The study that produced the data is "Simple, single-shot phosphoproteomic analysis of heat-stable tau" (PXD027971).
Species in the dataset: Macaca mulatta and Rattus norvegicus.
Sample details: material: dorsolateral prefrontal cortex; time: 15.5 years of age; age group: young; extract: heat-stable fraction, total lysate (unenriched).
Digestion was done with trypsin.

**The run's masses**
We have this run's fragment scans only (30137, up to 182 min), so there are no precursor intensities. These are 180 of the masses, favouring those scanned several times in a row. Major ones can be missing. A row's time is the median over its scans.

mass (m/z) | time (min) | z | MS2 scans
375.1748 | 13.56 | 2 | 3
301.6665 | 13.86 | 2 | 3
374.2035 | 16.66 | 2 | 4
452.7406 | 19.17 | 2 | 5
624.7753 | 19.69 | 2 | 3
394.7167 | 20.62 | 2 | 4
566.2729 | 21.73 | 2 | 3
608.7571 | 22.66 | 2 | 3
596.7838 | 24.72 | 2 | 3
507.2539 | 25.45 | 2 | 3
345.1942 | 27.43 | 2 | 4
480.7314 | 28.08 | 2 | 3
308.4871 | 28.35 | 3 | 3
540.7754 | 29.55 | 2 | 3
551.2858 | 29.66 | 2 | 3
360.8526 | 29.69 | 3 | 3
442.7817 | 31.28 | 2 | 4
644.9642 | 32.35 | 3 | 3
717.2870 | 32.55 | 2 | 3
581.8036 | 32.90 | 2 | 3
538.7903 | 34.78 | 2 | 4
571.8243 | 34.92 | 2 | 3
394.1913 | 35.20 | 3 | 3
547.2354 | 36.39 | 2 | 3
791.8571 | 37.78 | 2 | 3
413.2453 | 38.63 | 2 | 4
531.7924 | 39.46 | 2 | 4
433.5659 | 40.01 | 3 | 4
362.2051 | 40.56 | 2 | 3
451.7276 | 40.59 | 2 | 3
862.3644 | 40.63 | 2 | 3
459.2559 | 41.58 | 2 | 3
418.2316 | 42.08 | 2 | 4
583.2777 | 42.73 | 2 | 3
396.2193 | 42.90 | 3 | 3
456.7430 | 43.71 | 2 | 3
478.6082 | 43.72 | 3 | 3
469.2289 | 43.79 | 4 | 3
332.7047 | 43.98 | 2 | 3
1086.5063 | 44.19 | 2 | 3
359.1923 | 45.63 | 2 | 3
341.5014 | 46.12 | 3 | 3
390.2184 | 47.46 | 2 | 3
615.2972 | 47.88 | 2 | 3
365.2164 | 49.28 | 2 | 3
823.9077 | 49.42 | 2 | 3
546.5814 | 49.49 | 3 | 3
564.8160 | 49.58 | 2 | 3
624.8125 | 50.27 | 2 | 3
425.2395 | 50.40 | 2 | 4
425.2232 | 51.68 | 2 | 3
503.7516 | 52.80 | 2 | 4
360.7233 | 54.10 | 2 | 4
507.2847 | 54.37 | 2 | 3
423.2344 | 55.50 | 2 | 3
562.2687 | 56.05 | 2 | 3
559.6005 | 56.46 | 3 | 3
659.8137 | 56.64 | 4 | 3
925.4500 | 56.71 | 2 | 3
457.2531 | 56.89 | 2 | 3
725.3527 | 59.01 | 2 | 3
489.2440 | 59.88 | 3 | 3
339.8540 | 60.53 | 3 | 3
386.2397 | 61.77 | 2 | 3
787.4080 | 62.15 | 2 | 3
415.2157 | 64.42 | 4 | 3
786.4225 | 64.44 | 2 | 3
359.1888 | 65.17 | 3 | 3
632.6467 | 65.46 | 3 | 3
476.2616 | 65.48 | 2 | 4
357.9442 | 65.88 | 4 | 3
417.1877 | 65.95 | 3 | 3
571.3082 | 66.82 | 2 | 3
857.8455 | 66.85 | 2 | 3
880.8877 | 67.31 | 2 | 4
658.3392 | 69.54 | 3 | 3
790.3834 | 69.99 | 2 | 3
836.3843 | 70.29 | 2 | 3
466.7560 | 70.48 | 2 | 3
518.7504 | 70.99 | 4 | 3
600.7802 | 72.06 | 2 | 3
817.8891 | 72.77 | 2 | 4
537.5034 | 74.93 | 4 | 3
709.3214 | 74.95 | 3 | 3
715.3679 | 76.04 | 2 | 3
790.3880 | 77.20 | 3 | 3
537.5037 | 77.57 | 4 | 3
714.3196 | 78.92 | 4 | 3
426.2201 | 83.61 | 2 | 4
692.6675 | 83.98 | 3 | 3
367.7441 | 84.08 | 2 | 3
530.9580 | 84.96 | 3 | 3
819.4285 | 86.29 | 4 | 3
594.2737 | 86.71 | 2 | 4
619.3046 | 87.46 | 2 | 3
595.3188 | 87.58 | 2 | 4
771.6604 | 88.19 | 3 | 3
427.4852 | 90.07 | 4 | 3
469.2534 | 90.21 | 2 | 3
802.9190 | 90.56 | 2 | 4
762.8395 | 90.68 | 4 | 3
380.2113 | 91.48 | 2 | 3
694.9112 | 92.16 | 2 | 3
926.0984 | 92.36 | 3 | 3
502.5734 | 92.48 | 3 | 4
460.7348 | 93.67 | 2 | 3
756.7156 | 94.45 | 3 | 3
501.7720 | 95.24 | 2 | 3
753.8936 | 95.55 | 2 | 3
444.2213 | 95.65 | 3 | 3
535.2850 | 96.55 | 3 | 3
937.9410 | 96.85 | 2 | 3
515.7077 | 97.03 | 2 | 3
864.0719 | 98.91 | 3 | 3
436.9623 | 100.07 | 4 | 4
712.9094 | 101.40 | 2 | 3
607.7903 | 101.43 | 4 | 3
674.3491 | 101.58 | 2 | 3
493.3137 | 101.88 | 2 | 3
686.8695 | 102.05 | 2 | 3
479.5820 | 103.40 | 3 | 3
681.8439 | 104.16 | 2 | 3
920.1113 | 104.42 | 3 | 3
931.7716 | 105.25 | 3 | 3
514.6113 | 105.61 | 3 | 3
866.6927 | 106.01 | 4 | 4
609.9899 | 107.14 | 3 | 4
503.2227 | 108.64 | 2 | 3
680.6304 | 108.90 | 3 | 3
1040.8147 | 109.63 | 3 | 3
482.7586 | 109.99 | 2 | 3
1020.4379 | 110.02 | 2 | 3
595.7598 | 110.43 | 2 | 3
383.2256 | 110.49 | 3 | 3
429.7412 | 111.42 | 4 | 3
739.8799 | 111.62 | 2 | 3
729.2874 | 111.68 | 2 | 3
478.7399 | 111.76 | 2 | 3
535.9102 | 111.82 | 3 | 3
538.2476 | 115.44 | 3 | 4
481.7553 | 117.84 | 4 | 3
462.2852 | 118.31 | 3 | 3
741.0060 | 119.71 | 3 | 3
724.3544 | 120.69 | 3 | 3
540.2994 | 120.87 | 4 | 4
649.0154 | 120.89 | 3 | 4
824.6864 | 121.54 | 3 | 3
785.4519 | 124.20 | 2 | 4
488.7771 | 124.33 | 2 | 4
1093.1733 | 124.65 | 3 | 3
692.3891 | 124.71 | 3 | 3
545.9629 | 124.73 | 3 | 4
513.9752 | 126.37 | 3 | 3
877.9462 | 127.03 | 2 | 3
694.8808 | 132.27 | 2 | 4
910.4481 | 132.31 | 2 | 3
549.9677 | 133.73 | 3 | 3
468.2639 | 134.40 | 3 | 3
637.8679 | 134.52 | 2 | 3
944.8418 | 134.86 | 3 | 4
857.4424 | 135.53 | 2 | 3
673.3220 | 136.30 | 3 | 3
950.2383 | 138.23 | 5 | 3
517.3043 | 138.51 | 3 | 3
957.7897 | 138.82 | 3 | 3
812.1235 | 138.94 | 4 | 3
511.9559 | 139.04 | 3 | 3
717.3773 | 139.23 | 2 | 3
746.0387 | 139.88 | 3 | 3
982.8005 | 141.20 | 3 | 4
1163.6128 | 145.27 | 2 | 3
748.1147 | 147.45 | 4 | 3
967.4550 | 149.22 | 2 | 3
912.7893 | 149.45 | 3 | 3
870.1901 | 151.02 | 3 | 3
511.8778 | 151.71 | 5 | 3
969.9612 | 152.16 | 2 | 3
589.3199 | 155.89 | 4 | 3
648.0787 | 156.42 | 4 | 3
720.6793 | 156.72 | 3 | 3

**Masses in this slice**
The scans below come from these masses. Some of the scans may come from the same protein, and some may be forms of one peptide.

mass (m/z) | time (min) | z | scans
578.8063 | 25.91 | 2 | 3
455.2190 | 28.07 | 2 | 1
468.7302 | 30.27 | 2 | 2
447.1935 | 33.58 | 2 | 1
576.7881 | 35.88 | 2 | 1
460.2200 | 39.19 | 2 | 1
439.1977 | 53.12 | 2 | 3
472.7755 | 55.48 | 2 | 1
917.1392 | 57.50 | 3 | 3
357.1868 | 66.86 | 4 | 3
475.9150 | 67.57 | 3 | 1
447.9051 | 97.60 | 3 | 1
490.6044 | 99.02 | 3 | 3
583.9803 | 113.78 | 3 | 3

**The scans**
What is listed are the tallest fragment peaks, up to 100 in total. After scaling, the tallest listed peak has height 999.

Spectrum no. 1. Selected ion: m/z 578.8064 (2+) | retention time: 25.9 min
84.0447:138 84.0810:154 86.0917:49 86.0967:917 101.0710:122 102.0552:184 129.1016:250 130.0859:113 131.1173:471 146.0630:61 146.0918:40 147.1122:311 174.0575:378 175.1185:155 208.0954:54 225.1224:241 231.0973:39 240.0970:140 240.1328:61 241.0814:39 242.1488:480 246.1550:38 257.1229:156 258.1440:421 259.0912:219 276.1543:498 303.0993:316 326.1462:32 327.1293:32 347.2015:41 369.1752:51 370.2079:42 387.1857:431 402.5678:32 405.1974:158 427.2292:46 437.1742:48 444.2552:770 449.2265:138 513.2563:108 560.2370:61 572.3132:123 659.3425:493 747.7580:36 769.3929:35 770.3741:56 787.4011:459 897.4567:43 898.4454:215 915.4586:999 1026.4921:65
What each peak is: 175.1185: y1 +R, 246.1550: y2 +A, 347.2015: y3 +T, 444.2552: y4 +P, 572.3132: y5 +Q, 659.3425: y6 +S, 787.4011: y7 +Q, 915.4586: y8 +Q, 242.1488: b2 +LQ, 370.2079: b3 +Q, 427.2292: y4-NH3, 769.3929: y7-H2O, 770.3741: y7-NH3, 897.4567: y8-H2O, 449.2265: y8-H2O++, 1026.4921: y9-NH3, 513.2563: y9-H2O++, 225.1224: b2-NH3, 257.1229: internal-QQ, 84.0447: imm Q-NH3, 86.0967: imm L/I, 101.0710: imm Q
Assignment: LQQQSQPTAR (99%)

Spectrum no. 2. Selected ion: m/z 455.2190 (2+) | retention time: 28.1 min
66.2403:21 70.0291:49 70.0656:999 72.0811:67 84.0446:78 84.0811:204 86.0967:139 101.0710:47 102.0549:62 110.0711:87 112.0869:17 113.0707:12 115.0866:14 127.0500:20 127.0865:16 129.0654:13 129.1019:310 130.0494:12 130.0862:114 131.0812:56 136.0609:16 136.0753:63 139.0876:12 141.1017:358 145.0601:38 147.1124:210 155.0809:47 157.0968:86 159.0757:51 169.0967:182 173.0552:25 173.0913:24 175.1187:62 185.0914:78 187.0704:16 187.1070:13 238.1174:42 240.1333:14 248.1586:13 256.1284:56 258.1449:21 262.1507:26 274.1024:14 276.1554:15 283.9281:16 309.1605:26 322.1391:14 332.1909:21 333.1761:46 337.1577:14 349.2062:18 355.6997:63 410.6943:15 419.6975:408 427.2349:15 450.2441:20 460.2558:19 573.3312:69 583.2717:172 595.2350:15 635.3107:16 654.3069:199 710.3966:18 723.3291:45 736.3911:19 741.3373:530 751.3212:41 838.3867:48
What each peak is: 147.1124: y1 +K, 276.1554: y2 +E, 333.1761: y3 +G, 583.2717: y5 +YS, 654.3069: y6 +A, 741.3373: y7 +S, 838.3867: y8 +P, 419.6975: y8++, 169.0967: b2 +AP, 256.1284: b3 +S, 129.1019: y1-H2O, 130.0862: y1-NH3, 258.1449: y2-H2O, 723.3291: y7-H2O, 410.6943: y8-H2O++, 238.1174: b3-H2O, 141.1017: a2, 127.0500: internal-SG-H2O, 131.0812: internal-SA-CO, 145.0601: internal-SG, 157.0968: internal-PS-CO, 159.0757: internal-SA, 185.0914: internal-PS, 187.0704: internal-GE, 274.1024: internal-SGE, 322.1391: internal-SAY, 70.0656: imm P, 84.0446: imm E-H2O, 84.0811: imm K-NH3, 102.0549: imm E, 136.0753: imm Y
Assignment: APSAYSGEK (99%)

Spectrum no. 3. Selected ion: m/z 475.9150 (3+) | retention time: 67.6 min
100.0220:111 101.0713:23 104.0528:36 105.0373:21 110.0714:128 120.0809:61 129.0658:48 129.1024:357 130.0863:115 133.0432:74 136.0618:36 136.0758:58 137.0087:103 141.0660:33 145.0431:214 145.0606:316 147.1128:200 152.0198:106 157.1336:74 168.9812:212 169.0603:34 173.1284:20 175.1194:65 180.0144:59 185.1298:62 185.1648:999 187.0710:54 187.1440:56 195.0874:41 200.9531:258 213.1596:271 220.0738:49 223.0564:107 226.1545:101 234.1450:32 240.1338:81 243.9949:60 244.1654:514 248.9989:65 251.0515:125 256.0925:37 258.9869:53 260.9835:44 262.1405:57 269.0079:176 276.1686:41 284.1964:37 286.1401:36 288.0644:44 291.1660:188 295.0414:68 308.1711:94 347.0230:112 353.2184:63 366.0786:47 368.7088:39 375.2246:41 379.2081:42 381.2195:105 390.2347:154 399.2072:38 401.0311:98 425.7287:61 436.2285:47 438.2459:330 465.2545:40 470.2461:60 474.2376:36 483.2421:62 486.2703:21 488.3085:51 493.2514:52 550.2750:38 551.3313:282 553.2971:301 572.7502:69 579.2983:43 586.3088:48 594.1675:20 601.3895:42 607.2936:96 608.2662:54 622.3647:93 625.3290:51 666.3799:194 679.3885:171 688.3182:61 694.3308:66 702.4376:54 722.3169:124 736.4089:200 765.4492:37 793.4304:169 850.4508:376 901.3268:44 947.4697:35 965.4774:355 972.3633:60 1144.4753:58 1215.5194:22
What each peak is: 175.1194: y1 +R, 399.2072: y3 +HS, 470.2461: y4 +A, 688.3182: y6 +SM, 129.0658: b2 +AG, 625.3290: b7, 101.0713: a2, 104.0528: imm M, 110.0714: imm H
Assignment: AGPKPSSLSMAHSR (90%)

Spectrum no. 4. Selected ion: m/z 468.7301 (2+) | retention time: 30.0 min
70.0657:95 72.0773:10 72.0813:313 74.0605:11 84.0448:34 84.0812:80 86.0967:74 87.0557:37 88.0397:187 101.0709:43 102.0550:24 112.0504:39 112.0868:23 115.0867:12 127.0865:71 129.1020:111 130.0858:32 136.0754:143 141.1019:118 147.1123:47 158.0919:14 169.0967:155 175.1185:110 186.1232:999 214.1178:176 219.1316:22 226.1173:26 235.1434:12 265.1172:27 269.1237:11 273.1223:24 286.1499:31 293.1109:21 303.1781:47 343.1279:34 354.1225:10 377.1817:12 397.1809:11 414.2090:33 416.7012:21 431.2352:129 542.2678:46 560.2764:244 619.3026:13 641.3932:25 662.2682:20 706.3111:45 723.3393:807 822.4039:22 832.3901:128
What each peak is: 175.1185: y1 +R, 303.1781: y2 +Q, 431.2352: y3 +Q, 560.2764: y4 +E, 723.3393: y5 +Y, 822.4039: y6 +V, 214.1178: b2 +NV, 377.1817: b3 +Y, 158.0919: y1-NH3, 286.1499: y2-NH3, 414.2090: y3-NH3, 542.2678: y4-H2O, 706.3111: y5-NH3, 87.0557: a1, 186.1232: a2, 265.1172: internal-YE-CO, 293.1109: internal-YE, 72.0813: imm V, 84.0448: imm E-H2O, 101.0709: imm Q, 102.0550: imm E, 112.0868: imm R-NH3, 136.0754: imm Y
Assignment: NVYEQQR (99%)

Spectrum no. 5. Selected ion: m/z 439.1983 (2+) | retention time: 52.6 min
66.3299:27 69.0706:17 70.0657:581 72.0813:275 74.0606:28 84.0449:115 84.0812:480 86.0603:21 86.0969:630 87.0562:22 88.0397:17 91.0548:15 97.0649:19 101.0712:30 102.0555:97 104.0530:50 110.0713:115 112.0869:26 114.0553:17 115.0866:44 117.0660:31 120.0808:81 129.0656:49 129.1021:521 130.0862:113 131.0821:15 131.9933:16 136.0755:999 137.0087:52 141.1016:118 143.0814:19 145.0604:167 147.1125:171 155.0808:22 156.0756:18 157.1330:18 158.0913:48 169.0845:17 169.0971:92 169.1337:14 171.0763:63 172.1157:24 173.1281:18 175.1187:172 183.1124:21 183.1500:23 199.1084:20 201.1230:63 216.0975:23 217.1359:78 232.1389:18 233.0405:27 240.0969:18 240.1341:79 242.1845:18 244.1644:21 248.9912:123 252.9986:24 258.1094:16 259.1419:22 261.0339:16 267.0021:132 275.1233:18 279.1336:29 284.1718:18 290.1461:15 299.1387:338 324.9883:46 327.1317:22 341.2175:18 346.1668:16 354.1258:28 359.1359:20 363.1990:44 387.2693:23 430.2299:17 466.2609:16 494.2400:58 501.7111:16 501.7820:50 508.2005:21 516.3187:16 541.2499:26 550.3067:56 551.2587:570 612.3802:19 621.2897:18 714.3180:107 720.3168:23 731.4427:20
What each peak is: 175.1187: y1 +R, 363.1990: y3 +ST, 494.2400: y4 +M, 551.2587: y5 +G, 714.3180: y6 +Y, 327.1317: b2 +YY, 158.0913: y1-NH3, 259.1419: y2-NH3, 346.1668: y3-NH3, 299.1387: a2, 74.0606: imm T, 104.0530: imm M, 112.0869: imm R-NH3, 136.0755: imm Y
Assignment: YYGMSTR (99%)

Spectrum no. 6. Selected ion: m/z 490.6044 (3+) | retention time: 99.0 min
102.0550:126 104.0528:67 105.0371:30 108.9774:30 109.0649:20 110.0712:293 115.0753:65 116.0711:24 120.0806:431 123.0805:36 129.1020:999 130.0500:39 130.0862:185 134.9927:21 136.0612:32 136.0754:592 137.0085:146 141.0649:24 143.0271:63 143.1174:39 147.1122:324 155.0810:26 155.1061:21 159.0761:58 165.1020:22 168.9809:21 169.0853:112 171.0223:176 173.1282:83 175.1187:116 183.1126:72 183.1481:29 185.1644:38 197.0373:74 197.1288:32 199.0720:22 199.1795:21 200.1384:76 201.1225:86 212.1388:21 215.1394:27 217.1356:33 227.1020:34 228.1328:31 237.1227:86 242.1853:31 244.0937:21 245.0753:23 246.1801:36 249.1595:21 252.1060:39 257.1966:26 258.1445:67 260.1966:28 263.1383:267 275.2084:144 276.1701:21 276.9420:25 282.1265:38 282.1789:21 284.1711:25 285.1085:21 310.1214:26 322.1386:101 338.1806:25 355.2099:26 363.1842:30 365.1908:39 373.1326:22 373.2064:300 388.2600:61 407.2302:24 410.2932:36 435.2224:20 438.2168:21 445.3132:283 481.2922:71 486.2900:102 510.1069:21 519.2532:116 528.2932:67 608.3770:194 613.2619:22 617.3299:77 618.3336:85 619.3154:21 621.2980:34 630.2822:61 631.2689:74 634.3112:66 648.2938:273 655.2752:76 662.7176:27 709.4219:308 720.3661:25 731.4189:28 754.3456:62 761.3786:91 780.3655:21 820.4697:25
What each peak is: 147.1122: y1 +K, 275.2084: y2 +K, 445.3132: y4 +GL, 608.3770: y5 +Y, 709.4219: y6 +T, 355.2099: y6++, 276.1701: b2 +KF, 519.2532: b4 +QD, 648.2938: b5 +E, 761.3786: b6 +I, 129.1020: y1-H2O, 130.0862: y1-NH3, 257.1966: y2-H2O, 630.2822: b5-H2O, 631.2689: b5-NH3, 322.1386: internal-TYG, 373.1326: internal-QDE, 435.2224: internal-ITYG, 102.0550: imm E, 120.0806: imm F, 136.0754: imm Y
Assignment: KFQDEITYGLKK (99%)

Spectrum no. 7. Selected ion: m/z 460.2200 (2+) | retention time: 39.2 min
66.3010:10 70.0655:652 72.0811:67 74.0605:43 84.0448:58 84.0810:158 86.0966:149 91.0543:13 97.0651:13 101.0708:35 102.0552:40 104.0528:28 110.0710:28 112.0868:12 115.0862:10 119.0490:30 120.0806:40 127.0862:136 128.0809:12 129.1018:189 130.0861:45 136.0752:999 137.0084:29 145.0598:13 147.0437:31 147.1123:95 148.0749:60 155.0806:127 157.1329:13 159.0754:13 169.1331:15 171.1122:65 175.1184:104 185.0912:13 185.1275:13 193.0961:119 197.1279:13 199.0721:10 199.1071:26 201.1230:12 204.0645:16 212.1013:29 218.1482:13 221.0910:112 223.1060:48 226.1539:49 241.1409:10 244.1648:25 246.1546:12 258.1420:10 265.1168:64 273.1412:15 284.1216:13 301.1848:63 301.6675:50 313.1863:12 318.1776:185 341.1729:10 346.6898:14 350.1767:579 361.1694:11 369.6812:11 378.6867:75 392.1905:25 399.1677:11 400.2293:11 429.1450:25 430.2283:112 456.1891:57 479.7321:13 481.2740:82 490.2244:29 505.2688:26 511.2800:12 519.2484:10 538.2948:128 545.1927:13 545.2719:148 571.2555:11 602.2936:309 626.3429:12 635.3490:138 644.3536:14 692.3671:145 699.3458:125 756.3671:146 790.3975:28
What each peak is: 147.1123: y1 +K, 244.1648: y2 +P, 301.1848: y3 +G, 545.2719: y5 +PM[Oxidation], 273.1412: y5++, 602.2936: y6 +G, 699.3458: y7 +P, 350.1767: y7++, 756.3671: y8 +G, 378.6867: y8++, 221.0910: b2 +YG, 129.1018: y1-H2O, 130.0861: y1-NH3, 226.1539: y2-H2O, 481.2740: y5-CH4SO, 241.1409: y5-CH4SO++, 538.2948: y6-CH4SO, 635.3490: y7-CH4SO, 318.1776: y7-CH4SO++, 692.3671: y8-CH4SO, 346.6898: y8-CH4SO++, 193.0961: a2, 127.0862: internal-GP-CO, 155.0806: internal-GP, 212.1013: internal-GPG, 399.1677: internal-PGPM[Oxidation], 456.1891: internal-PGPM[Oxidation]G, 70.0655: imm P, 84.0810: imm K-NH3, 104.0528: imm M, 136.0752: imm Y
Assignment: YGPGPM[Oxidation]GPK (99%)

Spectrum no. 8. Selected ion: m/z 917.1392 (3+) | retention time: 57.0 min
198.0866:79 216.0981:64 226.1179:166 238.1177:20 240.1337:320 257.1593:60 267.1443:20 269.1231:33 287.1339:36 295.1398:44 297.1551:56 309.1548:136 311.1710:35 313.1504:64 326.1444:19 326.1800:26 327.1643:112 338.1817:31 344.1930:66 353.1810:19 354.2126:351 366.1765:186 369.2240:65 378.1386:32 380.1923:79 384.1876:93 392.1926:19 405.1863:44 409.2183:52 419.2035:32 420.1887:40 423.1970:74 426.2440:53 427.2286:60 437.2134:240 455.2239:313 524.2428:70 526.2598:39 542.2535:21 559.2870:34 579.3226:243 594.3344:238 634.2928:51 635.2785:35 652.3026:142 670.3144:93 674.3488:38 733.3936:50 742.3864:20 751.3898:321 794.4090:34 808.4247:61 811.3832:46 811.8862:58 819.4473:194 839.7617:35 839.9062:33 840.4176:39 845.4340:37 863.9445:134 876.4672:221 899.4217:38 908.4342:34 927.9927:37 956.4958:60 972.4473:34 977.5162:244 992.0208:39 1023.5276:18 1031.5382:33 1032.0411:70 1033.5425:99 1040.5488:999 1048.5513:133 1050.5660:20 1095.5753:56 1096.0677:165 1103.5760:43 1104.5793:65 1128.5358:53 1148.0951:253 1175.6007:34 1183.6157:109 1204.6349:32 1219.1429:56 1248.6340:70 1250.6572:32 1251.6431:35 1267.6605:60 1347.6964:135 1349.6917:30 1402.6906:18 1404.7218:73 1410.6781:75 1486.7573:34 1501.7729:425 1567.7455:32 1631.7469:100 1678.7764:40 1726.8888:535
What each peak is: 369.2240: y3 +PPR, 426.2440: y4 +G, 594.3344: y6 +PA, 819.4473: y8 +PQ, 876.4672: y9 +G, 977.5162: y10 +T, 1048.5513: y11 +A, 1250.6572: y13 +TT, 1347.6964: y14 +P, 674.3488: y14++, 1404.7218: y15 +G, 1501.7729: y16 +P, 751.3898: y16++, 1726.8888: y18 +PQ, 863.9445: y18++, 927.9927: y19++ +K, 956.4958: y20++ +G, 992.0208: y21++ +A, 1040.5488: y22++ +P, 1104.5793: y23++ +Q, 1148.0951: y24++ +S, 1183.6157: y25++ +A, 1219.1429: y26++ +A, 1267.6605: y27++ +P, 216.0981: b3 +GSA, 313.1504: b4 +P, 384.1876: b5 +A, 455.2239: b6 +A, 542.2535: b7 +S, 670.3144: b8 +Q, 1023.5276: b12, 1248.6340: b14 +PQ, 1402.6906: b16 +PG, 409.2183: y4-NH3, 742.3864: y16-H2O++, 1032.0411: y22-NH3++, 1095.5753: y23-H2O++, 1096.0677: y23-NH3++, 198.0866: b3-H2O, 295.1398: b4-H2O, 366.1765: b5-H2O, 437.2134: b6-H2O, 524.2428: b7-H2O, 652.3026: b8-H2O, 427.2286: a6, 226.1179: internal-QP, 240.1337: internal-APA, 257.1593: internal-AGK, 269.1231: internal-ASQ-H2O, 287.1339: internal-ASQ, 297.1551: internal-QPA, 311.1710: internal-APAA, 327.1643: internal-SAPA, 353.1810: internal-PGPT, 354.2126: internal-KPQ, 380.1923: internal-PQPG, 579.3226: internal-PAGKPQ
Assignment: GSAPAASQPAGKPQPGPTTATGPQPAGPPR (99%)

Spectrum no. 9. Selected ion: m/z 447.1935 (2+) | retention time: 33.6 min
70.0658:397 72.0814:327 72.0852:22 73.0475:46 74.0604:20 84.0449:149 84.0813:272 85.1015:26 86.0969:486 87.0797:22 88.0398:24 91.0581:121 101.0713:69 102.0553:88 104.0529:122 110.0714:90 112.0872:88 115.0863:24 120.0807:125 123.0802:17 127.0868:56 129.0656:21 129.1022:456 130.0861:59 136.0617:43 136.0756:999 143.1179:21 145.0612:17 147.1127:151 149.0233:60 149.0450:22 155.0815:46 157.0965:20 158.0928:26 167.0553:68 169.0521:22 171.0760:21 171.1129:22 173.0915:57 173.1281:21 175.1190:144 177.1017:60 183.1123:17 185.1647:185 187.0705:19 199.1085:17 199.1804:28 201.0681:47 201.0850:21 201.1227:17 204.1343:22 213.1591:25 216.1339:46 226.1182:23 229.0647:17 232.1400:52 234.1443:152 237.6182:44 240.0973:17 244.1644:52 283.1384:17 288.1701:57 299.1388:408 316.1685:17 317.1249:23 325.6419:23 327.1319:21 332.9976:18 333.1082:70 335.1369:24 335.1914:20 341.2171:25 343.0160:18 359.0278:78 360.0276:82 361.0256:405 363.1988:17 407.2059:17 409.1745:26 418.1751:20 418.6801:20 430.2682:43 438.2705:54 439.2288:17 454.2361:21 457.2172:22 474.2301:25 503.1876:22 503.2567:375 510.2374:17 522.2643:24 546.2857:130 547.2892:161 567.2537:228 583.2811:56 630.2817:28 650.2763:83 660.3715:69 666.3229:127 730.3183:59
Relative to scan 5, this peptide measures about 15.99 Da heavier. The peaks in common include that scan's b2, y1 and y3. Moved by the same mass: that scan's y4 to 510.2374, y5 to 567.2537, y6 to 730.3183.
What each peak is: 175.1190: y1 +R, 363.1988: y3 +ST, 510.2374: y4 +M[Oxidation], 567.2537: y5 +G, 730.3183: y6 +Y, 327.1319: b2 +YY, 158.0928: y1-NH3, 503.2567: y5-CH4SO, 666.3229: y6-CH4SO, 299.1388: a2, 74.0604: imm T, 104.0529: imm M, 112.0872: imm R-NH3, 136.0756: imm Y
Assignment: YYGM[Oxidation]STR (95%)

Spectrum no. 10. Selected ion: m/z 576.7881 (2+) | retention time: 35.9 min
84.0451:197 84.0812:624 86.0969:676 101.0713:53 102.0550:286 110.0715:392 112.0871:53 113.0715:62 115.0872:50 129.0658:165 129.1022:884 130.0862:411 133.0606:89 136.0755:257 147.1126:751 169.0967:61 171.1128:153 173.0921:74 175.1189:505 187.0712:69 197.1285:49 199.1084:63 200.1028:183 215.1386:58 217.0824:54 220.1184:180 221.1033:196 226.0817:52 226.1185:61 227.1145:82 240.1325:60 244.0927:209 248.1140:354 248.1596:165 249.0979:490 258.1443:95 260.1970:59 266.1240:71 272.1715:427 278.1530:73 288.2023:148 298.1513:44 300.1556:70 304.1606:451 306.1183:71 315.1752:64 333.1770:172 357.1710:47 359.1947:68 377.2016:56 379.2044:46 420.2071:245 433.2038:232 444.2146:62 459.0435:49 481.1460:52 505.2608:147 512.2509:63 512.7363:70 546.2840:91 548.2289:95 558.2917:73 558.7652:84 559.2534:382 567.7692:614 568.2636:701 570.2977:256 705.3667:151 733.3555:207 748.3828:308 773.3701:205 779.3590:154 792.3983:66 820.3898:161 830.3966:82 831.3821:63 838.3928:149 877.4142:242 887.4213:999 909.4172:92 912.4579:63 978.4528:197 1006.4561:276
Compared with scan 2, the neutral mass is about 243.14 Da heavier. The peaks in common include scan 2's y1, y3 and y8.
What each peak is: 147.1126: y1 +K, 333.1770: y3 +GE, 420.2071: y4 +S, 838.3928: y8, 909.4172: y9 +A, 315.1752: b3 +SRA, 570.2977: b6 +PSA, 733.3555: b7 +Y, 820.3898: b8 +S, 877.4142: b9 +G, 1006.4561: b10 +E, 129.1022: y1-H2O, 130.0862: y1-NH3, 258.1443: y2-H2O, 227.1145: b2-NH3, 298.1513: b3-NH3, 705.3667: a7, 792.3983: a8, 568.2636: p-NH3++, 84.0451: imm E-H2O, 84.0812: imm K-NH3, 102.0550: imm E, 112.0871: imm R-NH3, 136.0755: imm Y
Assignment: SRAPSAYSGEK (99%)

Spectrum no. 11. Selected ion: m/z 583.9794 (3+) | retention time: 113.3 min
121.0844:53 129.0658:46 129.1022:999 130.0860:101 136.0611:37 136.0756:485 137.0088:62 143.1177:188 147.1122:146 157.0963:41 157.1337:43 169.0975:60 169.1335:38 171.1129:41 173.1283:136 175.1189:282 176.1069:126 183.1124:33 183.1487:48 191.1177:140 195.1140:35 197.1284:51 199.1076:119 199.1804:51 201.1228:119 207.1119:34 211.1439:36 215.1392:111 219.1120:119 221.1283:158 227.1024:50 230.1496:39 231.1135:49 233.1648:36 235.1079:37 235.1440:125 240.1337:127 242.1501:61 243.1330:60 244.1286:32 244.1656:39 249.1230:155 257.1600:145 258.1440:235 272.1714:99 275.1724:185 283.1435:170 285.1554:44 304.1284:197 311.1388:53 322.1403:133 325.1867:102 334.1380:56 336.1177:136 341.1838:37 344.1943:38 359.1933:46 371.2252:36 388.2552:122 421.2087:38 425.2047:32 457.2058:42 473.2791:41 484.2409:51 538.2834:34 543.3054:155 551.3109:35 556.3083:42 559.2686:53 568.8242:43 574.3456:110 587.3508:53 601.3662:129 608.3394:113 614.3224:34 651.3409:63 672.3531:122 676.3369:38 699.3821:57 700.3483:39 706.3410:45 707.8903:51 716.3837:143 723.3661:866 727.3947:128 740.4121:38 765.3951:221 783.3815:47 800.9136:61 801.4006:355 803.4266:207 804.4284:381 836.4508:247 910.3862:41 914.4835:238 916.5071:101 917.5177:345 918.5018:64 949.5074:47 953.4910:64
What each peak is: none
Assignment: no reliable match

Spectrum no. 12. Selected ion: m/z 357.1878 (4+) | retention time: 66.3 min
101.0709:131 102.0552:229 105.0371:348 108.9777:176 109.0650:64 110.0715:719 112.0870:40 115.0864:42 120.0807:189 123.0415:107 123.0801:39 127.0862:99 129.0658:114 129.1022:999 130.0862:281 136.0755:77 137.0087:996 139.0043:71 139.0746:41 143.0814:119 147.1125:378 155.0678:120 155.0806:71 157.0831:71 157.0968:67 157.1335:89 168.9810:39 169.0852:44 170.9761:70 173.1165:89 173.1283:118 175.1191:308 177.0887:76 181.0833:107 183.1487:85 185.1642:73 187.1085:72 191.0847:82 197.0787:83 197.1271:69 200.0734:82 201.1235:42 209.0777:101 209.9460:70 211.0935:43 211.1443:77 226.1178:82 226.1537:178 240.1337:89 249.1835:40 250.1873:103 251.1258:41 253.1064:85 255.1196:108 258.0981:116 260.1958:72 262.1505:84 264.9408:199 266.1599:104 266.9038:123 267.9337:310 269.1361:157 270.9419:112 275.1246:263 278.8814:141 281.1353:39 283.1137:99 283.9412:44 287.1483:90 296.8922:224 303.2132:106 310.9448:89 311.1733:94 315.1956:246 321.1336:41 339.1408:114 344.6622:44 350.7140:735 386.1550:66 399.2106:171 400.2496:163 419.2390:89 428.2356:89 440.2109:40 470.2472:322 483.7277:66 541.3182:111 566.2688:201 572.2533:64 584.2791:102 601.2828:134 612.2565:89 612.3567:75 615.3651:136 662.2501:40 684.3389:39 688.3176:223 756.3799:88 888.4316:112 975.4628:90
Same neutral mass as scan 3, at another charge. Recurring here: scan 3's b2, y1, y3, y4 and y6.
What each peak is: 175.1191: y1 +R, 262.1505: y2 +S, 399.2106: y3 +H, 470.2472: y4 +A, 601.2828: y5 +M, 688.3176: y6 +S, 344.6622: y6++, 888.4316: y8 +SL, 975.4628: y9 +S, 129.0658: b2 +AG, 226.1178: b3 +P, 101.0709: a2, 110.0715: imm H, 112.0870: imm R-NH3
Assignment: AGPKPSSLSMAHSR (99%)

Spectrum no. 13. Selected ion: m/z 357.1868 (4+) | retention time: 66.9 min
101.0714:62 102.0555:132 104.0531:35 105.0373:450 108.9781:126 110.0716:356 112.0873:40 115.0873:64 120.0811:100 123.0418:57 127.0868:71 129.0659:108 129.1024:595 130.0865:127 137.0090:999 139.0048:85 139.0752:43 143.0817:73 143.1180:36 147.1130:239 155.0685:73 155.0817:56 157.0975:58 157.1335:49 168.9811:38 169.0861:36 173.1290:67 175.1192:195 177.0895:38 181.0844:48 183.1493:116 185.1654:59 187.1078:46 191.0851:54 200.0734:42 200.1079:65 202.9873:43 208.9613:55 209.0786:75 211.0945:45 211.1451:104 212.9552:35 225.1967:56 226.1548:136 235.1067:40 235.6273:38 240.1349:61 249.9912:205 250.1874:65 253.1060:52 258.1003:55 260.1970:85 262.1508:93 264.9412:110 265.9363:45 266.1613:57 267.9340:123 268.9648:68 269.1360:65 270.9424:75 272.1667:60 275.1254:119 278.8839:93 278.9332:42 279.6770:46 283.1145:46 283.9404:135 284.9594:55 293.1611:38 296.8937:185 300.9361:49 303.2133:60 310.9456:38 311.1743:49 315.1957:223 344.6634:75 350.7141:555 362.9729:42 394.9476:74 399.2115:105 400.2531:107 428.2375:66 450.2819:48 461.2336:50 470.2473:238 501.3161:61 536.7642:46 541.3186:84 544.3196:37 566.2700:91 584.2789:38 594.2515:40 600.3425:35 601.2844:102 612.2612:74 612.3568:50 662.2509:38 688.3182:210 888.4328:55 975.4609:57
The same precursor as scan 12. Shared peaks include scan 12's y2, y3, y4, y5, y6, y6++, y8 and y9.
What each peak is: 175.1192: y1 +R, 262.1508: y2 +S, 399.2115: y3 +H, 200.1079: y3++, 470.2473: y4 +A, 235.6273: y4++, 601.2844: y5 +M, 688.3182: y6 +S, 344.6634: y6++, 888.4328: y8 +SL, 975.4609: y9 +S, 536.7642: y10++ +P, 129.0659: b2 +AG, 101.0714: a2, 104.0531: imm M, 110.0716: imm H, 112.0873: imm R-NH3
Assignment: AGPKPSSLSMAHSR (99%)

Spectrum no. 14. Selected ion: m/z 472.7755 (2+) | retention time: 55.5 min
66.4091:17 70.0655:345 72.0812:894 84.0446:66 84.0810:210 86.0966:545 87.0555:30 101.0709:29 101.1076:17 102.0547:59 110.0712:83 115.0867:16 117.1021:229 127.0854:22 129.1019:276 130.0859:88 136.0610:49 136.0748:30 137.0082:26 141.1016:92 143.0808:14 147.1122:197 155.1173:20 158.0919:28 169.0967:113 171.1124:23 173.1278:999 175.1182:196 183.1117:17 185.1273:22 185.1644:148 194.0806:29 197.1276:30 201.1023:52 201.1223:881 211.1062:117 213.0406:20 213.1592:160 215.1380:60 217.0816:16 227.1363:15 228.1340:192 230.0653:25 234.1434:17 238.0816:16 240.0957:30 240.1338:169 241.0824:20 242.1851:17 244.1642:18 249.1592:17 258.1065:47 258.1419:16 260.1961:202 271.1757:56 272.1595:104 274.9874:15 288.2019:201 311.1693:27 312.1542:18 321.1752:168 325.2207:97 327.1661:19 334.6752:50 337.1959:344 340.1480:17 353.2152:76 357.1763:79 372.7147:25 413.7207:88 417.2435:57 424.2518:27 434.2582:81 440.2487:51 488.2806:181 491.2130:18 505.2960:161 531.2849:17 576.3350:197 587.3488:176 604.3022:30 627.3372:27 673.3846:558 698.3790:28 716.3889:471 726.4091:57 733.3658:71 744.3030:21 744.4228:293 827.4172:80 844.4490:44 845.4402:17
What each peak is: 147.1122: y1 +K, 234.1434: y2 +S, 321.1752: y3 +S, 434.2582: y4 +I, 505.2960: y5 +A, 576.3350: y6 +A, 673.3846: y7 +P, 337.1959: y7++, 744.4228: y8 +A, 372.7147: y8++, 201.1223: b2 +SL, 272.1595: b3 +A, 440.2487: b5 +PA, 129.1019: y1-H2O, 130.0859: y1-NH3, 726.4091: y8-H2O, 183.1117: b2-H2O, 173.1278: a2, 244.1642: a3, 115.0867: internal-AA-CO, 141.1016: internal-AP-CO, 143.0808: internal-AA, 169.0967: internal-AP, 185.1273: internal-LA, 240.1338: internal-APA, 311.1693: internal-APAA, 353.2152: internal-LAPA, 70.0655: imm P, 84.0810: imm K-NH3, 86.0966: imm L/I, 101.1076: imm K
Assignment: SLAPAAISSK (99%)

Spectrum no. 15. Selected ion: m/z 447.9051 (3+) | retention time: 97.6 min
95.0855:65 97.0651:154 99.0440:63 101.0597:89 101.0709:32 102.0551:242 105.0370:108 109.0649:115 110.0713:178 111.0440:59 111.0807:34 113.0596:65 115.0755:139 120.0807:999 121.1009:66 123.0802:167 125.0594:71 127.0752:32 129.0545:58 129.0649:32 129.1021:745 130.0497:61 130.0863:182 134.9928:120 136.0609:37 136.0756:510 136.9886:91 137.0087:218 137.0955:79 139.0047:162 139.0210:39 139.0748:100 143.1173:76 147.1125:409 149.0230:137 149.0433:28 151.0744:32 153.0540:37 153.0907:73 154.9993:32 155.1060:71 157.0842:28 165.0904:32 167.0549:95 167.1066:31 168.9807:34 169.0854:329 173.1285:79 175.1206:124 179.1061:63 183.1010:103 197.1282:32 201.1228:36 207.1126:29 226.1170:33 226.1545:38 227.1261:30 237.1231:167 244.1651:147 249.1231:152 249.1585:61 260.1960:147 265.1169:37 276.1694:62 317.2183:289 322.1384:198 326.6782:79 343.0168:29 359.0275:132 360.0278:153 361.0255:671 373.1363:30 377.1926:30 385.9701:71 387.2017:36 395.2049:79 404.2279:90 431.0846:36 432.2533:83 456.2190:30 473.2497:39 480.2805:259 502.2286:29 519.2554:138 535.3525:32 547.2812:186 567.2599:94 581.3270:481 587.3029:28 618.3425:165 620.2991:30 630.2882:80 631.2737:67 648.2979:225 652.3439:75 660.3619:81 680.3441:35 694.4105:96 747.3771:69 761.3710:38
Against scan 6, the neutral mass is about 128.10 Da lighter. The peaks in common include that scan's b2, b4, b5 and y1. Moved by the same mass: scan 6's y4 to 317.2183 (y3 here), y5 to 480.2805 (y4 here), y6 to 581.3270 (y5 here).
What each peak is: 147.1125: y1 +K, 260.1960: y2 +L, 317.2183: y3 +G, 480.2805: y4 +Y, 581.3270: y5 +T, 694.4105: y6 +I, 276.1694: b2 +KF, 404.2279: b3 +Q, 519.2554: b4 +D, 648.2979: b5 +E, 129.1021: y1-H2O, 130.0863: y1-NH3, 387.2017: b3-NH3, 502.2286: b4-NH3, 630.2882: b5-H2O, 631.2737: b5-NH3, 620.2991: a5, 322.1384: internal-TYG, 373.1363: internal-QDE, 101.0709: imm Q, 102.0551: imm E, 120.0807: imm F, 136.0756: imm Y
Assignment: KFQDEITYGLK (99%)

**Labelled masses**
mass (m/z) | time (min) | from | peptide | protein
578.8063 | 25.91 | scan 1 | LQQQSQPTAR | BSN
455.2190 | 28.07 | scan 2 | APSAYSGEK | BSN
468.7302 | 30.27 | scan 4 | NVYEQQR | BSN
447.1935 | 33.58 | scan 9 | YYGM[Oxidation]STR | BSN
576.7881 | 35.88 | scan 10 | SRAPSAYSGEK | BSN
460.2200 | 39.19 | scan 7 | YGPGPM[Oxidation]GPK | BSN
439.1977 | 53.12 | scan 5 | YYGMSTR | BSN
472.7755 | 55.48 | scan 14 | SLAPAAISSK | BSN
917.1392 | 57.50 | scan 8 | GSAPAASQPAGKPQPGPTTATGPQPAGPPR | BSN
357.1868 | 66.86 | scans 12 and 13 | AGPKPSSLSMAHSR | BSN
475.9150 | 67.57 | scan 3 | AGPKPSSLSMAHSR | BSN
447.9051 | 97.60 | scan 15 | KFQDEITYGLK | BSN
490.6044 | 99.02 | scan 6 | KFQDEITYGLKK | BSN
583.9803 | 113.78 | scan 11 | unknown | -

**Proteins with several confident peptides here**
- Scans 1, 2, 3, 4, 5, 6, 7, 8, 9, 10, 12, 13, 14 and 15: 11 peptides of Bassoon presynaptic cytomatrix protein (BSN, F7G7A7). These scans cover residues 3116-3124, 3129-3138, 3185-3210, 3226-3236, 3262-3275 and 3595-3634 of its 3722 residues.